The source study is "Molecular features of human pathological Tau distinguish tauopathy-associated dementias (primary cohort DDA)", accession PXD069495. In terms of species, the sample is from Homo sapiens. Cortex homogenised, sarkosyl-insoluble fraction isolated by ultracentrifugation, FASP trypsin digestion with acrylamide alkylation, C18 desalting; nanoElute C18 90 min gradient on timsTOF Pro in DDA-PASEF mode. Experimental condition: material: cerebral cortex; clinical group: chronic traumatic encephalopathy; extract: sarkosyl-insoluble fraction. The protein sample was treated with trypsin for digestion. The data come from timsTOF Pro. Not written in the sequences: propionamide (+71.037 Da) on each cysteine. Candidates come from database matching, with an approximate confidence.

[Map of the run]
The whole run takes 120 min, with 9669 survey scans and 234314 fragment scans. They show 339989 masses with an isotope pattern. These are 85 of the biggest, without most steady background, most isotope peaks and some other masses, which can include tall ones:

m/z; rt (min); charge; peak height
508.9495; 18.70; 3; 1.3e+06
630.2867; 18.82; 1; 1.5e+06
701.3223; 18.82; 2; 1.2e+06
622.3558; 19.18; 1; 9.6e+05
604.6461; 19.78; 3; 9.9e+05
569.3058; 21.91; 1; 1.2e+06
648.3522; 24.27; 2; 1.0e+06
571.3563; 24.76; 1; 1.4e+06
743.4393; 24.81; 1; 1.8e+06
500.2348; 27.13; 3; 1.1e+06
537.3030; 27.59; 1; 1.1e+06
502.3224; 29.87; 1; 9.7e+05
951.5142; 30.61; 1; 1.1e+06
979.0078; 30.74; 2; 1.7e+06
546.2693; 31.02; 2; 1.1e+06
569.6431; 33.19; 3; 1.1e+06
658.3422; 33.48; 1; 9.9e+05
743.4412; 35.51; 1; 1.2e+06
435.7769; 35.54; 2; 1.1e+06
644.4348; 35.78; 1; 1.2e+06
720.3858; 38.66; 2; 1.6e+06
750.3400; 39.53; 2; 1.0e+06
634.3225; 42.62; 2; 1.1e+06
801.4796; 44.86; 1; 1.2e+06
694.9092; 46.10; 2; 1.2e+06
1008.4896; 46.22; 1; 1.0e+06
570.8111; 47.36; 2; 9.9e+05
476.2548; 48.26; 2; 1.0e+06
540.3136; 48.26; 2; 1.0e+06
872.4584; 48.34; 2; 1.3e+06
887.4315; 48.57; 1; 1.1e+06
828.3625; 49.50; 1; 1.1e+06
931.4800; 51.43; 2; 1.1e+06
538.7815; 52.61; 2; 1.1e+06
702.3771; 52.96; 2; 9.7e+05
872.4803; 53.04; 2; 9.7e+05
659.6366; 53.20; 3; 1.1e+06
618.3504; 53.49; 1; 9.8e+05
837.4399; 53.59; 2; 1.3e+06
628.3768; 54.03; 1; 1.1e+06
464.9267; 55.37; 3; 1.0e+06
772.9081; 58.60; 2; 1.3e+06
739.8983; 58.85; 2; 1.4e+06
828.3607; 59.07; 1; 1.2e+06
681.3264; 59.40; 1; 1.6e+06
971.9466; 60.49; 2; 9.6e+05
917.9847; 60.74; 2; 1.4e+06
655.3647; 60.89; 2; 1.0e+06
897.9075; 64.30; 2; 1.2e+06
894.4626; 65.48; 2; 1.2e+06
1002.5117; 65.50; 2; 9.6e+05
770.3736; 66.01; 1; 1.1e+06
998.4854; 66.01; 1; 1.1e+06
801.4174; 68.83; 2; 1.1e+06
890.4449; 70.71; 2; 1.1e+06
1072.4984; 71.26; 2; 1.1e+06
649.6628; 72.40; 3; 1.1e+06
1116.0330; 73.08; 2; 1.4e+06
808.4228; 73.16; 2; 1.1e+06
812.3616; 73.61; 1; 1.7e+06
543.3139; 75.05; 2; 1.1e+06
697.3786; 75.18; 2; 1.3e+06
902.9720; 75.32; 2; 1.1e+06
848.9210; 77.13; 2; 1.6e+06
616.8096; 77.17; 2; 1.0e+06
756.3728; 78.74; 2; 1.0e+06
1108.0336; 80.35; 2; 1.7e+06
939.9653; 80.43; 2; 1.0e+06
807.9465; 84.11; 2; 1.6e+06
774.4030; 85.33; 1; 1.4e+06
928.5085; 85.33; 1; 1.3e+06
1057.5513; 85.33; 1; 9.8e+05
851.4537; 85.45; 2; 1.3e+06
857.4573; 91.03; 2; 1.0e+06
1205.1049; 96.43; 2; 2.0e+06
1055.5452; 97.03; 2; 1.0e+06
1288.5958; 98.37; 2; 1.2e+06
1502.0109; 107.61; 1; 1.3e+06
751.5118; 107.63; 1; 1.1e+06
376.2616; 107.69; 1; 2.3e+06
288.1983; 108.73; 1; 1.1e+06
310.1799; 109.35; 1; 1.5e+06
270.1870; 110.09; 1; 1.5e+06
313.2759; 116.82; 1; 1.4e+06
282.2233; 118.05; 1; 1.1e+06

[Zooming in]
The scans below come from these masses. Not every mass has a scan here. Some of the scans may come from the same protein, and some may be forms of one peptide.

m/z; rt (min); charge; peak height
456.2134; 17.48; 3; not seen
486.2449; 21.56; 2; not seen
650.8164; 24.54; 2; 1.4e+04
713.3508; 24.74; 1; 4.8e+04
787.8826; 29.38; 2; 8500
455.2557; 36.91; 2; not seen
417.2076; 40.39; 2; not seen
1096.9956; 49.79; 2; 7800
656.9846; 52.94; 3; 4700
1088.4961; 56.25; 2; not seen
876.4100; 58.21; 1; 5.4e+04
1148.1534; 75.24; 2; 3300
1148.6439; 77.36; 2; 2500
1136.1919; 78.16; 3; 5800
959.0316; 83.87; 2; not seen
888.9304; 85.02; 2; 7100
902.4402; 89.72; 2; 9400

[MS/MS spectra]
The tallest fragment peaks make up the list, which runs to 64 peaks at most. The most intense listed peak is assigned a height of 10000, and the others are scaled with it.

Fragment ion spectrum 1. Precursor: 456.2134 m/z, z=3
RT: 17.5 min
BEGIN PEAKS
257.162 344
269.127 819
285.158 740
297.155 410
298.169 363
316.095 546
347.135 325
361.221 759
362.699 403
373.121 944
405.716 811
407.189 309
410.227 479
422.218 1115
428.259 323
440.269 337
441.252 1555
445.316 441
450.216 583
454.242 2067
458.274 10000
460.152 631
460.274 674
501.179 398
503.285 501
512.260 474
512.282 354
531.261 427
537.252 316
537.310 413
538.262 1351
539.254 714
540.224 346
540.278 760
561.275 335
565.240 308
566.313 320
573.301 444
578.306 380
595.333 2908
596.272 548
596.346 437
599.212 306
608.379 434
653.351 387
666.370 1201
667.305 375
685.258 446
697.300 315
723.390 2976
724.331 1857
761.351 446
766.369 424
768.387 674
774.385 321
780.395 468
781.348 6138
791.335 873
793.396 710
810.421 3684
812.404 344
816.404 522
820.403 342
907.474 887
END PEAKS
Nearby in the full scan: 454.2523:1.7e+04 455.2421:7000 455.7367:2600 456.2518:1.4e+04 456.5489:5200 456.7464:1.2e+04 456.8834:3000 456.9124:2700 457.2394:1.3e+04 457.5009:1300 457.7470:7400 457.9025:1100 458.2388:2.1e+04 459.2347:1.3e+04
Peak annotations: y3 +SVR at 361.221 | y4 +P at 458.274 | y5 +H at 595.333 | y5^2+ at 298.169 | y6 +A at 666.370 | y7 +G at 723.390 | y8 +S at 810.421 | y8^2+ at 405.716 | y9 +P at 907.474 | y9^2+ at 454.242 | b5 at 460.152 | y2-NH3 at 257.162 | y4-H2O at 440.269 | y4-NH3 at 441.252 | y5-NH3 at 578.306 | y8-NH3 at 793.396
Peptide matches: {"S(-h2o)GSMDPSGAHPSVR": 0.30, "SGS(-h2o)MDPSGAHPSVR": 0.30, "SGSMD(-h2o)PSGAHPSVR": 0.25}
From: KH domain-containing, RNA-binding, signal transduction-associated protein 1 (KHDRBS1, Q07666)

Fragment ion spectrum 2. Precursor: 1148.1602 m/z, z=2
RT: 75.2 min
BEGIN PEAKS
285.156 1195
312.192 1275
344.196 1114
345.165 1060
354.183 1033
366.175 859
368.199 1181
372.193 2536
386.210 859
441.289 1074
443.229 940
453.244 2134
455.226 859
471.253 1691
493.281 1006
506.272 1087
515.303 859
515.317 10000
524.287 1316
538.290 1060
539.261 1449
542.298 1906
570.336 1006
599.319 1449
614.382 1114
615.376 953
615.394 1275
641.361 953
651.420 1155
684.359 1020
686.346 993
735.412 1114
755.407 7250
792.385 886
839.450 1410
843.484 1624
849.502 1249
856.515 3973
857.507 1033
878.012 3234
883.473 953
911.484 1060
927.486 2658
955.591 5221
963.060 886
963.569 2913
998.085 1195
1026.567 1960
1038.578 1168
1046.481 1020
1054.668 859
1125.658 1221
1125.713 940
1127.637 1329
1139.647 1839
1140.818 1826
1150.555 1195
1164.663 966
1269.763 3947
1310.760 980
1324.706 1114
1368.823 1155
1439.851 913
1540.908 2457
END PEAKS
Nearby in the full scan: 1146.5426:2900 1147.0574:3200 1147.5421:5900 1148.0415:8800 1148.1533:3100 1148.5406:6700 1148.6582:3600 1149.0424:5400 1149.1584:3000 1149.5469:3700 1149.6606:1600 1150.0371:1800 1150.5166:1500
Peak annotations: y5 at 515.317 | y6 +V at 614.382 | y8 +NK at 856.515 | y9 +V at 955.591 | y10 +V at 1054.668 | y11 +A at 1125.713 | y13 +GS at 1269.763 | y14 +V at 1368.823 | y15 +A at 1439.851 | y16 +T at 1540.908 | y22^2+ at 998.085 | b5 at 372.193 | b6 +V at 471.253 | b7 +A at 542.298 | b8 +G at 599.319 | b10 +GV at 755.407 | b12 +TA at 927.486 | b13 +V at 1026.567 | b5-H2O at 354.183 | b6-H2O at 453.244 | b7-H2O at 524.287 | a5 at 344.196 | p-NH3^2+ at 1139.647 | internal VAGG at 285.156 | internal PLT at 312.192
Peptide matches: {"GGVSAVAGGVTAVGSAVVNKVPLTGK": 0.99}
From: Transmembrane protein 263 (TMEM263, Q8WUH6)

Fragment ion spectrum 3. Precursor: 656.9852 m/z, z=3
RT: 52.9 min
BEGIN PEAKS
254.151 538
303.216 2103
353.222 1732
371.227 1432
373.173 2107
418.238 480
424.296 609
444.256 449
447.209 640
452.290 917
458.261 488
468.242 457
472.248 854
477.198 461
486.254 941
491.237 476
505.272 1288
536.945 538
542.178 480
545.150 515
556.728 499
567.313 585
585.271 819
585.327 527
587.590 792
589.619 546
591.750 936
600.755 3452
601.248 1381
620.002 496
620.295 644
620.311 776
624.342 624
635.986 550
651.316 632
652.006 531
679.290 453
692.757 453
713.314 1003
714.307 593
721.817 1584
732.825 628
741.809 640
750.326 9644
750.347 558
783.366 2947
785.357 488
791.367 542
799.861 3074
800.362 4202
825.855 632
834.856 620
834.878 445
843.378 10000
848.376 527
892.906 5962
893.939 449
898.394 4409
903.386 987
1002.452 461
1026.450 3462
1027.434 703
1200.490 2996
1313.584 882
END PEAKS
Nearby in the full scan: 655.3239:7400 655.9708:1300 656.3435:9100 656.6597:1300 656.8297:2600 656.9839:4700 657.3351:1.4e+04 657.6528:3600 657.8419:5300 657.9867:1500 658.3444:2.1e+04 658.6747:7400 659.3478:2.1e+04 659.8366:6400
Peak annotations: y2 +KR at 303.216 | y3 +D at 418.238 | y4 +S at 505.272 | y5 +D at 620.295 | y6 +Y at 783.366 | y7 +D at 898.394 | y8 +Q at 1026.450 | y9 +C at 1200.490 | y9^2+ at 600.755 | y10 +I at 1313.584 | y11^2+ +E at 721.817 | y12^2+ +G at 750.326 | y13^2+ +V at 799.861 | y14^2+ +S at 843.378 | y15^2+ +V at 892.906 | b4 at 371.227 | y9-H2O^2+ at 591.750 | y11-NH3^2+ at 713.314 | y12-NH3^2+ at 741.809 | y14-NH3^2+ at 834.856 | b4-H2O at 353.222 | b5-H2O at 452.290 | p-NH3^3+ at 651.316 | internal SVGE at 373.173 | y13^2+ M+1 at 800.362
Peptide matches: {"ALVSVGEICQDYDSDKR": 0.99}
From: Copine-7 (CPNE7, Q9UBL6)

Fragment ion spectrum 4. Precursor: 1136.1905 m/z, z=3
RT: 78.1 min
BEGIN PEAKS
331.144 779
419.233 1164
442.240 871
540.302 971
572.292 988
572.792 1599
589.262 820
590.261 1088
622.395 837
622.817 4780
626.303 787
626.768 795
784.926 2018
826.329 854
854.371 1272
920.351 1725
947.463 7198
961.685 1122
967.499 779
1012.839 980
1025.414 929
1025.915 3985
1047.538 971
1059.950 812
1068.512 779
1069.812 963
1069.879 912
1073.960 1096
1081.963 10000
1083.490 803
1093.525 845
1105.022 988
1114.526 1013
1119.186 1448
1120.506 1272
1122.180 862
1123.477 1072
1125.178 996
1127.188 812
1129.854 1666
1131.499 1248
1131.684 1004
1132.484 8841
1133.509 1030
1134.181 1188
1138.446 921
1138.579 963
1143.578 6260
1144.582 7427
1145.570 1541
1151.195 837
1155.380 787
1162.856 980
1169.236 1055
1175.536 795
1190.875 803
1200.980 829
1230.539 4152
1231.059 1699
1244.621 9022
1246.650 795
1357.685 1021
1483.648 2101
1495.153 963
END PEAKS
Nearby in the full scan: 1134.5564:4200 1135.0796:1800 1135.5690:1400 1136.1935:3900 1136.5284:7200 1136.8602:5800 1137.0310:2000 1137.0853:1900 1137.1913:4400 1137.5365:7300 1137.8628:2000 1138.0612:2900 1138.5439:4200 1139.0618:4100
Peak annotations: y3 +PFR at 419.233 | y8 at 947.463 | y10 +PV at 1143.578 | y10^2+ at 572.292 | y11 +T at 1244.621 | y11^2+ at 622.817 | b6 at 589.262 | b16^2+ at 920.351 | b18^2+ +PL at 1025.414 | b19^2+ +I at 1081.963 | b20^2+ +T at 1132.484 | b22^2+ +PV at 1230.539 | b20-H2O^2+ at 1123.477 | y10 M+1 at 1144.582
Peptide matches: {"AAADLM(ox)TYCDAHACEDPLITPVPTSENPFR": 0.60}
From: Guanine nucleotide-binding protein G(I)/G(S)/G(O) subunit gamma-3 (GNG3, P63215), if the peptide is right

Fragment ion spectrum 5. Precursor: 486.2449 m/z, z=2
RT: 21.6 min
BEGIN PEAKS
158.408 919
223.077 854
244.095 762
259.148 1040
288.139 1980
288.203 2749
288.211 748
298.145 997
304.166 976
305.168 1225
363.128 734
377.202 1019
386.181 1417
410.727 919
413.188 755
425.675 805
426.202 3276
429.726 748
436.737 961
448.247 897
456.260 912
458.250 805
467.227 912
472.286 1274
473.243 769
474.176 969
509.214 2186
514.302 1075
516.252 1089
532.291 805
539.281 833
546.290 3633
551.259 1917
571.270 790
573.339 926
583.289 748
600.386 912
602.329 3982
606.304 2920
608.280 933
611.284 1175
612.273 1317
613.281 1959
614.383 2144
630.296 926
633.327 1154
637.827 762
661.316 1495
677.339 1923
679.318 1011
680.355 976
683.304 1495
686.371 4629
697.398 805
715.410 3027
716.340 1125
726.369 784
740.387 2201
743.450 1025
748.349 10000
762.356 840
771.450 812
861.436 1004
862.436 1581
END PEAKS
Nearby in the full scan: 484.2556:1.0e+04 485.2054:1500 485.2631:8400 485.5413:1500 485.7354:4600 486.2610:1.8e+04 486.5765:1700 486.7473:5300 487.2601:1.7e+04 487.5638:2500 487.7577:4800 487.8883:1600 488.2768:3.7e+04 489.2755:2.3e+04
Peak annotations: y2 +ER at 304.166 | y4 +EL at 546.290 | y5 +S at 633.327 | b4 at 426.202
Peptide matches: {"(pyro)-QQVSELER": 0.90}
From: Coiled-coil domain-containing protein 27 (CCDC27, Q2M243)

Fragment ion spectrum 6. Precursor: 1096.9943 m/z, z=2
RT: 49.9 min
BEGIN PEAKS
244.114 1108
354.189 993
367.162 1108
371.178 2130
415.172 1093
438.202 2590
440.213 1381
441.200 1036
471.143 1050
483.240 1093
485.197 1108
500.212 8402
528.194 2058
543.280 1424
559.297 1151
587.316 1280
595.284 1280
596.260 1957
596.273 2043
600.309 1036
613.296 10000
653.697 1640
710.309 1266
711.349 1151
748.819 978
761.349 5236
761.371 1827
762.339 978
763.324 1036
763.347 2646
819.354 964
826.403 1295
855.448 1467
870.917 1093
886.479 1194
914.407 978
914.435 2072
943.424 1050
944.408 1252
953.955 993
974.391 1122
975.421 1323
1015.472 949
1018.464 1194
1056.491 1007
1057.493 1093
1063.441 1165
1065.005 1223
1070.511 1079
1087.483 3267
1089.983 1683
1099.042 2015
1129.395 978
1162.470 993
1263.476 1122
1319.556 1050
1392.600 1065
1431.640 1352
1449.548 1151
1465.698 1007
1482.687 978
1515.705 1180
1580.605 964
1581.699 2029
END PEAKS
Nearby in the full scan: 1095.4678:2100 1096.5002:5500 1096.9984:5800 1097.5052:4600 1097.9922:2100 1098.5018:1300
Peak annotations: y4 at 438.202 | y7 +PPE at 761.349 | b4 at 500.212 | b5 +I at 613.296 | b12 at 1431.640 | y14-CH4SO at 1515.705 | b5-H2O at 595.284 | b5-NH3 at 596.273 | b8-NH3 at 943.424 | b9-NH3 at 1056.491 | p-H2O^2+ at 1087.483 | b9-NH3 M+1 at 1057.493
Peptide matches: {"NQQEIPSYLNDEPPEGSM(ox)K isolated at M+1": 0.45, "NQQEIPSYLN(deam)DEPPEGSM(ox)K": 0.05}
From: Transmembrane protein 263 (TMEM263, Q8WUH6), if the peptide is right

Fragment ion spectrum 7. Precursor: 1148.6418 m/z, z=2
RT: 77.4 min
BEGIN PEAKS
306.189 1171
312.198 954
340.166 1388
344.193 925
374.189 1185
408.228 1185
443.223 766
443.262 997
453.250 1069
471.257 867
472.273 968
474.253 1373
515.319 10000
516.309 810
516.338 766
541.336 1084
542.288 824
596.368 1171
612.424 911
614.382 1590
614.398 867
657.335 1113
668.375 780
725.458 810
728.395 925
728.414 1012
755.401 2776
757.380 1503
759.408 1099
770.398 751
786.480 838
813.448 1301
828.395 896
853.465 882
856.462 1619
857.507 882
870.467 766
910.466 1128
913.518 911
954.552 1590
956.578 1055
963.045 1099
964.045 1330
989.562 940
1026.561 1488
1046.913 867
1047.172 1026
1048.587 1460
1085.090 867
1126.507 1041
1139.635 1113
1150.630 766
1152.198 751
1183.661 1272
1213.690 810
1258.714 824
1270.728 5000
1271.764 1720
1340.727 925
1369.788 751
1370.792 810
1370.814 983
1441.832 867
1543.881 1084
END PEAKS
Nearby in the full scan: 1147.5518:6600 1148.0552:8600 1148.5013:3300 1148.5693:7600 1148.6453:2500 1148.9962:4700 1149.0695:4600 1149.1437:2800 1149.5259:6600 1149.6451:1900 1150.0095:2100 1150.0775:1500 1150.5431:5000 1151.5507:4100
Against scan 2, the neutral mass is about 0.96 Da heavier. The peaks in common include scan 2's b6, b7, b10, b13, y5 and y6. Shifted by that mass: that scan's y13 to 1270.728, y14 to 1369.788.
Peak annotations: y5 at 515.319 | y6 +V at 614.382 | y8 +N(deam)K at 857.507 | y9 +V at 956.578 | y13 at 1270.728 | y14 +V at 1369.788 | y20^2+ at 913.518 | y21^2+ +V at 963.045 | b6 at 471.257 | b7 +A at 542.288 | b10 +GGV at 755.401 | b11 +T at 856.462 | b13 +AV at 1026.561 | b17 at 1340.727 | y6-H2O at 596.368 | y7-NH3 at 725.458 | y21-NH3^2+ at 954.552 | y22-H2O^2+ at 989.562 | b6-H2O at 453.250 | a6 at 443.262 | p-H2O^2+ at 1139.635 | y14 M+1 at 1370.792
Peptide matches: {"GGVSAVAGGVTAVGSAVVN(deam)KVPLTGK": 0.90}
From: Transmembrane protein 263 (TMEM263, Q8WUH6)

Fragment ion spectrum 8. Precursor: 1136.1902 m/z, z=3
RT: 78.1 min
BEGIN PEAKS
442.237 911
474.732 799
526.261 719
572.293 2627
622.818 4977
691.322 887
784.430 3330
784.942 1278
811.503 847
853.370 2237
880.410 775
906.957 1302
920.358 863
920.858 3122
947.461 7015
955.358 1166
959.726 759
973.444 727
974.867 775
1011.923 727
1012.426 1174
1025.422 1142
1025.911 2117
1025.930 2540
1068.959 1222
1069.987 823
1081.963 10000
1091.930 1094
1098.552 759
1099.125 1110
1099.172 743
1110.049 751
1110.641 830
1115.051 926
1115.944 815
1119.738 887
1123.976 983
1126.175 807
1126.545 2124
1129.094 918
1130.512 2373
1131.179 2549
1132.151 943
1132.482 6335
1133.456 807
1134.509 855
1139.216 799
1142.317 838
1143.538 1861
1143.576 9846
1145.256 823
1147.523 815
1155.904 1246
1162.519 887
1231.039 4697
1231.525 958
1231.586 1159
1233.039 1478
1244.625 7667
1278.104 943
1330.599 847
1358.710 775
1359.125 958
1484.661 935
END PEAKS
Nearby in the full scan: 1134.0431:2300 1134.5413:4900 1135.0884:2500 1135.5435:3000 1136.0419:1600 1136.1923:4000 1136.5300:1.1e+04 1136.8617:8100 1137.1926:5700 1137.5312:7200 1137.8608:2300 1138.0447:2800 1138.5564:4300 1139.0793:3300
Peak annotations: y8 at 947.461 | y10 +PV at 1143.576 | y10^2+ at 572.293 | y11 +T at 1244.625 | y11^2+ at 622.818 | y14^2+ +PLI at 784.430 | y23^2+ at 1359.125 | b5 at 442.237 | b8 +M(ox)TY at 853.370 | b16^2+ at 920.358 | b18^2+ +PL at 1025.422 | b19^2+ +I at 1081.963 | b20^2+ +T at 1132.482 | y10-NH3 at 1126.545 | p-NH3^3+ at 1130.512 | b18^2+ M+1 at 1025.930
Peptide matches: {"AAADLM(ox)TYCDAHACEDPLITPVPTSENPFR": 0.90}
From: Guanine nucleotide-binding protein G(I)/G(S)/G(O) subunit gamma-3 (GNG3, P63215)

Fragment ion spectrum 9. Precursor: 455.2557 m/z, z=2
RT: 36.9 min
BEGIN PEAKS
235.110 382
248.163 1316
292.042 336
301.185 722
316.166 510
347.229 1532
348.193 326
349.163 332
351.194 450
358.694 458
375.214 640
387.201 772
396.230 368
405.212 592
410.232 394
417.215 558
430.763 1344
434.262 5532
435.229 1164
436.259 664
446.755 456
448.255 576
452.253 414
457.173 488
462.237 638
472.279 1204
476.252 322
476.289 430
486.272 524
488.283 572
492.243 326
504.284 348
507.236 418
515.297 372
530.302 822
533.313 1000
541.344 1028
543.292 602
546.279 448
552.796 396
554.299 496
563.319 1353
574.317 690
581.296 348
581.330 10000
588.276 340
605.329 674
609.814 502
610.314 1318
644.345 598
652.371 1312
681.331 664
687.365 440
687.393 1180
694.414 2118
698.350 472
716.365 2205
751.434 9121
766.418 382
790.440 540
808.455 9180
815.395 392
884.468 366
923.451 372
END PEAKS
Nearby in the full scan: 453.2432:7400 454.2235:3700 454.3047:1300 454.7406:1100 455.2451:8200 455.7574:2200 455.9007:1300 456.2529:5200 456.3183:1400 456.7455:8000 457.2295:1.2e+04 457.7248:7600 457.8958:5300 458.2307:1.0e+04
Peak annotations: y2 +TK at 248.163 | y3 +V at 347.229 | y4 +S at 434.262 | y5 +F at 581.330 | y6 +I at 694.414 | y7 +G at 751.434 | y8 +G at 808.455 | b5 at 476.252 | y5-H2O at 563.319 | y8-H2O at 790.440 | b7-H2O at 644.345 | a5 at 448.255 | internal FS at 235.110 | internal IFS at 348.193 | internal GIFS at 405.212
Peptide matches: {"TGGIFSVTK": 0.99}
From: Transmembrane protein 263 (TMEM263, Q8WUH6)

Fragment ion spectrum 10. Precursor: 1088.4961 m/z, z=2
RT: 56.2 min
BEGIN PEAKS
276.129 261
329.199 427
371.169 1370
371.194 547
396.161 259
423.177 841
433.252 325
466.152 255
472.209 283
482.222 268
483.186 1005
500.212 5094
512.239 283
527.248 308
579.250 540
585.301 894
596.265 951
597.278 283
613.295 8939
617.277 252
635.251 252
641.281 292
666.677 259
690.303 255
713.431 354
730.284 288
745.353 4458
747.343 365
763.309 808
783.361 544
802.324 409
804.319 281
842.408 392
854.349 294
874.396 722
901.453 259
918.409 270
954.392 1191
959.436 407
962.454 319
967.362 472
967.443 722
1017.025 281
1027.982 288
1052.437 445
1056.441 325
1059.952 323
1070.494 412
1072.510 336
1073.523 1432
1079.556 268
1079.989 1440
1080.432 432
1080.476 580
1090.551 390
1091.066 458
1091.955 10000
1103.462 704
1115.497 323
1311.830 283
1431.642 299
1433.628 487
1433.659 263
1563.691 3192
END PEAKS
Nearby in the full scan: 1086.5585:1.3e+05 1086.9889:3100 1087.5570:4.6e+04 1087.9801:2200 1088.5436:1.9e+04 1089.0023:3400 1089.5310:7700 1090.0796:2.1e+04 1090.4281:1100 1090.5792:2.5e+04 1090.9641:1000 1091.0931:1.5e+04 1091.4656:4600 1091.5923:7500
Peak annotations: y7 at 745.353 | y8 +E at 874.396 | y10 +ND at 1103.462 | y12^2+ +YL at 690.303 | y14 +PS at 1563.691 | y17^2+ +QEI at 967.443 | b3 +NQQ at 371.169 | b4 +E at 500.212 | b5 +I at 613.295 | b9 at 1073.523 | b12 +NDE at 1431.642 | b4-NH3 at 483.186 | b5-NH3 at 596.265 | a5 at 585.301 | p-NH3^2+ at 1079.989 | internal QEI at 371.194
Peptide matches: {"NQQEIPSYLNDEPPEGSMK": 0.90}
From: Transmembrane protein 263 (TMEM263, Q8WUH6)

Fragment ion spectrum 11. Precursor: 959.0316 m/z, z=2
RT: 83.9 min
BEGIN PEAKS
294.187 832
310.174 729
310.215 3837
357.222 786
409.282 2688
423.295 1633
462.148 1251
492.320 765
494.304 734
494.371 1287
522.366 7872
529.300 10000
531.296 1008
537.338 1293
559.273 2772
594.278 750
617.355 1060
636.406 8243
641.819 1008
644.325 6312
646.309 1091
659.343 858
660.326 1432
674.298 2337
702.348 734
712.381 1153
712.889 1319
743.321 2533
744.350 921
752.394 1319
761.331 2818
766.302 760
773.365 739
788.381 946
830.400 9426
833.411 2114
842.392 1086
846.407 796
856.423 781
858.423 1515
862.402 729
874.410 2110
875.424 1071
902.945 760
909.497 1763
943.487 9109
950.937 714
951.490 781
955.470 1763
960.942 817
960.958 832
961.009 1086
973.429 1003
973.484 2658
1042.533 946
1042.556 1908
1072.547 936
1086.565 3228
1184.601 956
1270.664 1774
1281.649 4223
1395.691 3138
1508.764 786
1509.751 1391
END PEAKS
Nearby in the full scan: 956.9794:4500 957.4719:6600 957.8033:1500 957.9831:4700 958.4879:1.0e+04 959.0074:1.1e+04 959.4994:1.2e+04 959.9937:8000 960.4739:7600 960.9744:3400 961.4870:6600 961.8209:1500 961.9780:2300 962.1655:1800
Peak annotations: y2 +YK at 310.174 | y4 +AI at 494.304 | y10 at 1184.601 | y11 +P at 1281.649 | y12 +N at 1395.691 | y13 +I at 1508.764 | y16^2+ +PIV at 909.497 | b3 +VPI at 310.215 | b4 +V at 409.282 | b5 +I at 522.366 | b6 +N at 636.406 | a5 at 494.371 | internal PIVI at 423.295 | internal PIVIN at 537.338
Peptide matches: {"VPIVINPNAYDNLAIYK": 0.99}
From: Inactive tyrosine-protein kinase PEAK1 (PEAK1, Q9H792)
Likely co-fragmented peptide: ISVGSDSDLVIWDPDAVK/2 at m/z 958.49, with y5 at 529.300 | b6 at 559.273 | y6 at 644.325 | b7 at 646.309 | b8 at 761.331 | y7 at 830.400 | y8 at 943.487 | b10 at 973.484 | y9 at 1042.556 | b11 at 1086.565 | y11 at 1270.664

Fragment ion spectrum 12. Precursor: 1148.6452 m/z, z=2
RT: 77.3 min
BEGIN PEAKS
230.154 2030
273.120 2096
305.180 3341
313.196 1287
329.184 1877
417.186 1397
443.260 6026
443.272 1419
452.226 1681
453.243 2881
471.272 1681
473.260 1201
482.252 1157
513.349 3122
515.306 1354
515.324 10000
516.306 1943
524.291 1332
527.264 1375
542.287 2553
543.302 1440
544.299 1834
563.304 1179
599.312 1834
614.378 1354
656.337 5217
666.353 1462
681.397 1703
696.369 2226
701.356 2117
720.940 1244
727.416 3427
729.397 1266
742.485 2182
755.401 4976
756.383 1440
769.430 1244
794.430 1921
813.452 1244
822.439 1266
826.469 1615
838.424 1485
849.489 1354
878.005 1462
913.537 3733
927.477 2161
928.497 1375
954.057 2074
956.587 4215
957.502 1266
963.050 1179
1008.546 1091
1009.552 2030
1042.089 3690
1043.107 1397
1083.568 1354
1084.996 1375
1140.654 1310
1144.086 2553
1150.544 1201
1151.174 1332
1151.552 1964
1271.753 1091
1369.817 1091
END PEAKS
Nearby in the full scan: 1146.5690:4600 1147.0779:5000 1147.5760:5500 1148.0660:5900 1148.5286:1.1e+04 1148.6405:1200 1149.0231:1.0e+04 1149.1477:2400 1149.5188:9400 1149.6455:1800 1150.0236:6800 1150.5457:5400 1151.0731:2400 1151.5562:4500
Same precursor as scan 7 and at about the same time. The peaks in common include that scan's b7, b10, y5, y6, y9, y14, y20^2+ and y21^2+.
Peak annotations: y3 +TGK at 305.180 | y5 +PL at 515.324 | y6 +V at 614.378 | y7 +K at 742.485 | y9 +VN(deam) at 956.587 | y14 at 1369.817 | y18^2+ at 849.489 | y19^2+ +G at 878.005 | y20^2+ +A at 913.537 | y21^2+ +V at 963.050 | y23^2+ +SA at 1042.089 | b7 at 542.287 | b8 +G at 599.312 | b9 +G at 656.337 | b10 +V at 755.401 | b12 +TA at 927.477 | b14 +VG at 1083.568 | y21-H2O^2+ at 954.057 | b6-H2O at 453.243 | b7-H2O at 524.291 | b13-H2O at 1008.546
Peptide matches: {"GGVSAVAGGVTAVGSAVVN(deam)KVPLTGK": 0.98}
From: Transmembrane protein 263 (TMEM263, Q8WUH6)

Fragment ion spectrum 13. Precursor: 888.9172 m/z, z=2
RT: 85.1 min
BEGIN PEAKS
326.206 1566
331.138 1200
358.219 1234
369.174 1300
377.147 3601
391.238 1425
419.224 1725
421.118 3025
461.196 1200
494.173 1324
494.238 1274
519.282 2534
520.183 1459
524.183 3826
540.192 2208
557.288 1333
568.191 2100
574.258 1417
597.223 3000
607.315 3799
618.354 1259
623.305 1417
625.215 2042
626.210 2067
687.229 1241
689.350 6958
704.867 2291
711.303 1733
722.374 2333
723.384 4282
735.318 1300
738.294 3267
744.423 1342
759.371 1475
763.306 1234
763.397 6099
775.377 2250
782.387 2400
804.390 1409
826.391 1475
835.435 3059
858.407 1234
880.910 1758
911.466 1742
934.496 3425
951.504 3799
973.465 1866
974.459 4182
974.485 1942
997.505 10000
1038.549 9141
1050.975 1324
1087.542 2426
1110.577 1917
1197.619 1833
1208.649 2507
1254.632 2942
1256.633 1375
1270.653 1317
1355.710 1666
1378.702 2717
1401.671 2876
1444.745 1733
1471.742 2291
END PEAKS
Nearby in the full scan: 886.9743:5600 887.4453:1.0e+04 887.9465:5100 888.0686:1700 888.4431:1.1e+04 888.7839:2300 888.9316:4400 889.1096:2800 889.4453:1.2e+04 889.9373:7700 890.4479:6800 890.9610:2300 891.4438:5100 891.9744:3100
Peak annotations: y5 at 519.282 | y6 +V at 618.354 | y9 +GYL at 951.504 | y10 +S at 1038.549 | y12 +GI at 1208.649 | y13 +F at 1355.710 | b3 +MCD at 421.118 | b4 +F at 568.191 | b5 +G at 625.215 | b6 +I at 738.294 | y9-NH3 at 934.496 | a4 at 540.192 | internal CDFG at 494.173
Peptide matches: {"MCDFGISGYLVDSVAK isolated at M+1": 0.75}
From: Dual specificity mitogen-activated protein kinase kinase 6 (MAP2K6, P52564) (or a close relative), if the peptide is right

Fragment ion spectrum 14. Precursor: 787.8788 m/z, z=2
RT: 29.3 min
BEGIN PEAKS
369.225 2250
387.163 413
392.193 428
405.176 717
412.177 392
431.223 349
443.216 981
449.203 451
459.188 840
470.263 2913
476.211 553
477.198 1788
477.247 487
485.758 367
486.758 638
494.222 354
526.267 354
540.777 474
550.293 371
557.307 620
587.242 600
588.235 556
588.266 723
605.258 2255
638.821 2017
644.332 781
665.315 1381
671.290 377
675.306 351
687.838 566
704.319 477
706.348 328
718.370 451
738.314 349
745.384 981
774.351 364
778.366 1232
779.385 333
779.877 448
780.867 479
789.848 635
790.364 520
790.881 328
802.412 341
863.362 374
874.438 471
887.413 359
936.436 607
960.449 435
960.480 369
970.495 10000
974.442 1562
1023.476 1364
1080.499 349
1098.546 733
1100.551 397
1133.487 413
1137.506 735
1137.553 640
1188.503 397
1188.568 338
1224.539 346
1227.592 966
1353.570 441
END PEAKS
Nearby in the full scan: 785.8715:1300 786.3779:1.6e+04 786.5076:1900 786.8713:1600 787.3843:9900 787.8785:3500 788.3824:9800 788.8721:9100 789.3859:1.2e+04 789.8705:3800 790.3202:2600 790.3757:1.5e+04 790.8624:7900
Peak annotations: y3 +PPR at 369.225 | y4 +T at 470.263 | y5 +S at 557.307 | y6 +S at 644.332 | y7 +T at 745.384 | y9 +PQ at 970.495 | y9^2+ at 485.758 | y10 +Q at 1098.546 | y11 +E at 1227.592 | y12^2+ +F at 687.838 | b4 at 477.198 | b5 +Q at 605.258 | y9-NH3^2+ at 477.247 | y10-H2O^2+ at 540.777 | b4-H2O at 459.188 | b5-H2O at 587.242 | b5-NH3 at 588.235 | b11-H2O at 1188.503 | a4 at 449.203 | internal FEQ-H2O at 387.163 | internal FEQ at 405.176 | internal AFEQ at 476.211
Peptide matches: {"EAFEQPQTSSTPPR": 0.99}
From: Dual specificity mitogen-activated protein kinase kinase 6 (MAP2K6, P52564)

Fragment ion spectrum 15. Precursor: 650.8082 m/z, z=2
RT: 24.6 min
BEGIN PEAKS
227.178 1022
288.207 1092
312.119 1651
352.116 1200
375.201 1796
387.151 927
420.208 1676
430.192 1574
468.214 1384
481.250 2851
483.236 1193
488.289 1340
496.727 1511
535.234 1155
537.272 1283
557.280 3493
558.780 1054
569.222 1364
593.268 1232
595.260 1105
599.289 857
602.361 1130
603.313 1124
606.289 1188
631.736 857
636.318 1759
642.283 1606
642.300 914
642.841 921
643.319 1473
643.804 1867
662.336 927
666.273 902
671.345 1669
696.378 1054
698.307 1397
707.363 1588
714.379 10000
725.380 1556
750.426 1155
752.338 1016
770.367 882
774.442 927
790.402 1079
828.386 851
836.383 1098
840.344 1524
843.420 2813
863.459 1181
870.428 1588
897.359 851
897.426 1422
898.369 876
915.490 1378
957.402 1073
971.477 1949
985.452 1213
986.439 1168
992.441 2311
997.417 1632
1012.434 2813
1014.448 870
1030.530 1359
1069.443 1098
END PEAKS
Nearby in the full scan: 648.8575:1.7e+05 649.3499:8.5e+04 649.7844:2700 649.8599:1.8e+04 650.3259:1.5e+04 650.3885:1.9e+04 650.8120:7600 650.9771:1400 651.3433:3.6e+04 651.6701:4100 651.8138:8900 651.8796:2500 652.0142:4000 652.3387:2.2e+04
Peak annotations: y3 +EAR at 375.201 | y4 +L at 488.289 | y6 +PE at 714.379 | y7 +E at 843.420 | y8 +Q at 971.477 | y6-H2O at 696.378 | b3-H2O at 312.119 | b5-H2O at 569.222 | b6-H2O at 666.273 | p-NH3^2+ at 642.283 | internal EQE at 387.151
Peptide matches: {"EAEQEPELEAR": 0.99}
From: Intraflagellar transport protein 140 homolog (IFT140, Q96RY7)

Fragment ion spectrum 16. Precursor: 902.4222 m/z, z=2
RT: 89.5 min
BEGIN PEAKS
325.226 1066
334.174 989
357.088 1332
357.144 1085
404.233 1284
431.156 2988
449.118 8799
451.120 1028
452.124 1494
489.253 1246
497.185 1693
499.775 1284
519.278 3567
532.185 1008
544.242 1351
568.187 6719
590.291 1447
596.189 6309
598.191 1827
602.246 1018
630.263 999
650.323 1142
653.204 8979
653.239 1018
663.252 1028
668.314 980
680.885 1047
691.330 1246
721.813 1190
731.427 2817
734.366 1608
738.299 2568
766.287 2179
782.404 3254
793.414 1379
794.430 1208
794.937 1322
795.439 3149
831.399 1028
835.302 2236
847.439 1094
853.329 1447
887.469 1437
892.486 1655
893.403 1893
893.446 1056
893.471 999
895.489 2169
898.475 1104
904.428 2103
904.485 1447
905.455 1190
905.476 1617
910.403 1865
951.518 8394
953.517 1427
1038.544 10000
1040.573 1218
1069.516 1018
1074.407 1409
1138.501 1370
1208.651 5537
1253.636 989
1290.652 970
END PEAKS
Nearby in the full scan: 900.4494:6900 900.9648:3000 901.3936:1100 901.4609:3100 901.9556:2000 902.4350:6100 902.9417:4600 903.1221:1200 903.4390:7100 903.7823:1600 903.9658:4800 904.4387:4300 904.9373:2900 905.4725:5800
Peak annotations: y5 at 519.278 | y7 +LV at 731.427 | y9 +GY at 951.518 | y10 +S at 1038.544 | y12 +GI at 1208.651 | b3 +(fo)-MCD at 449.118 | b4 +F at 596.189 | b5 +G at 653.204 | b6 +I at 766.287 | b7 +S at 853.329 | b7-H2O at 835.302 | a4 at 568.187 | a6 at 738.299 | p-H2O^2+ at 893.403 | internal GYL at 334.174
Peptide matches: {"(fo)-MCDFGISGYLVDSVAK": 0.40}
From: Dual specificity mitogen-activated protein kinase kinase 6 (MAP2K6, P52564) (or a close relative), if the peptide is right

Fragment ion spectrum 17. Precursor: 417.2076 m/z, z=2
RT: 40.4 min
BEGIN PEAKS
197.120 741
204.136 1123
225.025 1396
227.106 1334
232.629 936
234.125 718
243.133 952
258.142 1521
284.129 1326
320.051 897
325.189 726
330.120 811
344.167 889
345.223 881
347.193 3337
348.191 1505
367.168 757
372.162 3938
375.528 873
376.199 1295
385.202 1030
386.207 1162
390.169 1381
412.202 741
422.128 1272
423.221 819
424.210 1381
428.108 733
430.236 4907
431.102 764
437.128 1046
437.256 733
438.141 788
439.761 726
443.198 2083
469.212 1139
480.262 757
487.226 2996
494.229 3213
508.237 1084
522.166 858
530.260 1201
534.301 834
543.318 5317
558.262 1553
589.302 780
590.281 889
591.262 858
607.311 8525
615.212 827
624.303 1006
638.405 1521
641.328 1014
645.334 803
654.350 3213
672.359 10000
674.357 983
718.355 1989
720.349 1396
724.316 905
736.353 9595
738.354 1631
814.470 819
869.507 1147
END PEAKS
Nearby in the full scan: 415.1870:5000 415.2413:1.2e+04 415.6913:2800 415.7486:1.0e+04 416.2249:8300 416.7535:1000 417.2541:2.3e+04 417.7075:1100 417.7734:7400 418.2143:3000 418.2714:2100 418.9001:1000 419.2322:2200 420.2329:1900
Peak annotations: y3 +AEK at 347.193 | y4 +M(ox) at 494.229 | y5 +L at 607.311 | y6 +E at 736.353 | b2 +PE at 227.106 | b4 +LM(ox) at 487.226 | b5 +A at 558.262 | y2-H2O at 258.142 | y5-CH4SO at 543.318 | y5-H2O at 589.302 | y5-NH3 at 590.281 | y6-CH4SO at 672.359 | y6-H2O at 718.355 | b4-H2O at 469.212 | internal ELM(ox)-H2O at 372.162 | internal ELM(ox) at 390.169
Peptide matches: {"PELM(ox)AEK": 0.65, "PEYPAEK": 0.35}
From: KH domain-containing, RNA-binding, signal transduction-associated protein 1 (KHDRBS1, Q07666) (or a close relative), if the peptide is right

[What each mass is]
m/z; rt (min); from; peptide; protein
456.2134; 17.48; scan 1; S(-h2o)GSMDPSGAHPSVR (site uncertain); KHDRBS1
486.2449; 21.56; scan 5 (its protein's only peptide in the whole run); (pyro)-QQVSELER; CCDC27 (rests on one peptide)
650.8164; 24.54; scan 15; EAEQEPELEAR; IFT140
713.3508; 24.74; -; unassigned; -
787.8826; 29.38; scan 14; EAFEQPQTSSTPPR; MAP2K6
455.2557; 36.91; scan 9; TGGIFSVTK; TMEM263
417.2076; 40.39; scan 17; PELM(ox)AEK (uncertain); KHDRBS1 (or a close relative), if the peptide is right
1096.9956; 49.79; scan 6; NQQEIPSYLNDEPPEGSM(ox)K isolated at M+1 (only a guess); TMEM263, if the peptide is right
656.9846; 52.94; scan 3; ALVSVGEICQDYDSDKR; CPNE7
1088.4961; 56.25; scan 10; NQQEIPSYLNDEPPEGSMK; TMEM263
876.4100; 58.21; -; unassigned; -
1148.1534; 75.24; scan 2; GGVSAVAGGVTAVGSAVVNKVPLTGK; TMEM263
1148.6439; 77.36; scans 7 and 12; GGVSAVAGGVTAVGSAVVN(deam)KVPLTGK; TMEM263
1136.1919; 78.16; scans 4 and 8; AAADLM(ox)TYCDAHACEDPLITPVPTSENPFR; GNG3
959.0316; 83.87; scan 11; VPIVINPNAYDNLAIYK; PEAK1
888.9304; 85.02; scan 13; MCDFGISGYLVDSVAK isolated at M+1 (uncertain); MAP2K6 (or a close relative), if the peptide is right
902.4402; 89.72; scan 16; (fo)-MCDFGISGYLVDSVAK (only a guess); MAP2K6 (or a close relative), if the peptide is right

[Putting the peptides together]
- Scans 2, 7, 9, 10 and 12: 3 peptides of Transmembrane protein 263 (TMEM263, Q8WUH6). These scans cover residues 7-25, 39-47 and 85-110 of its 116 residues. Scan 6 may belong here too.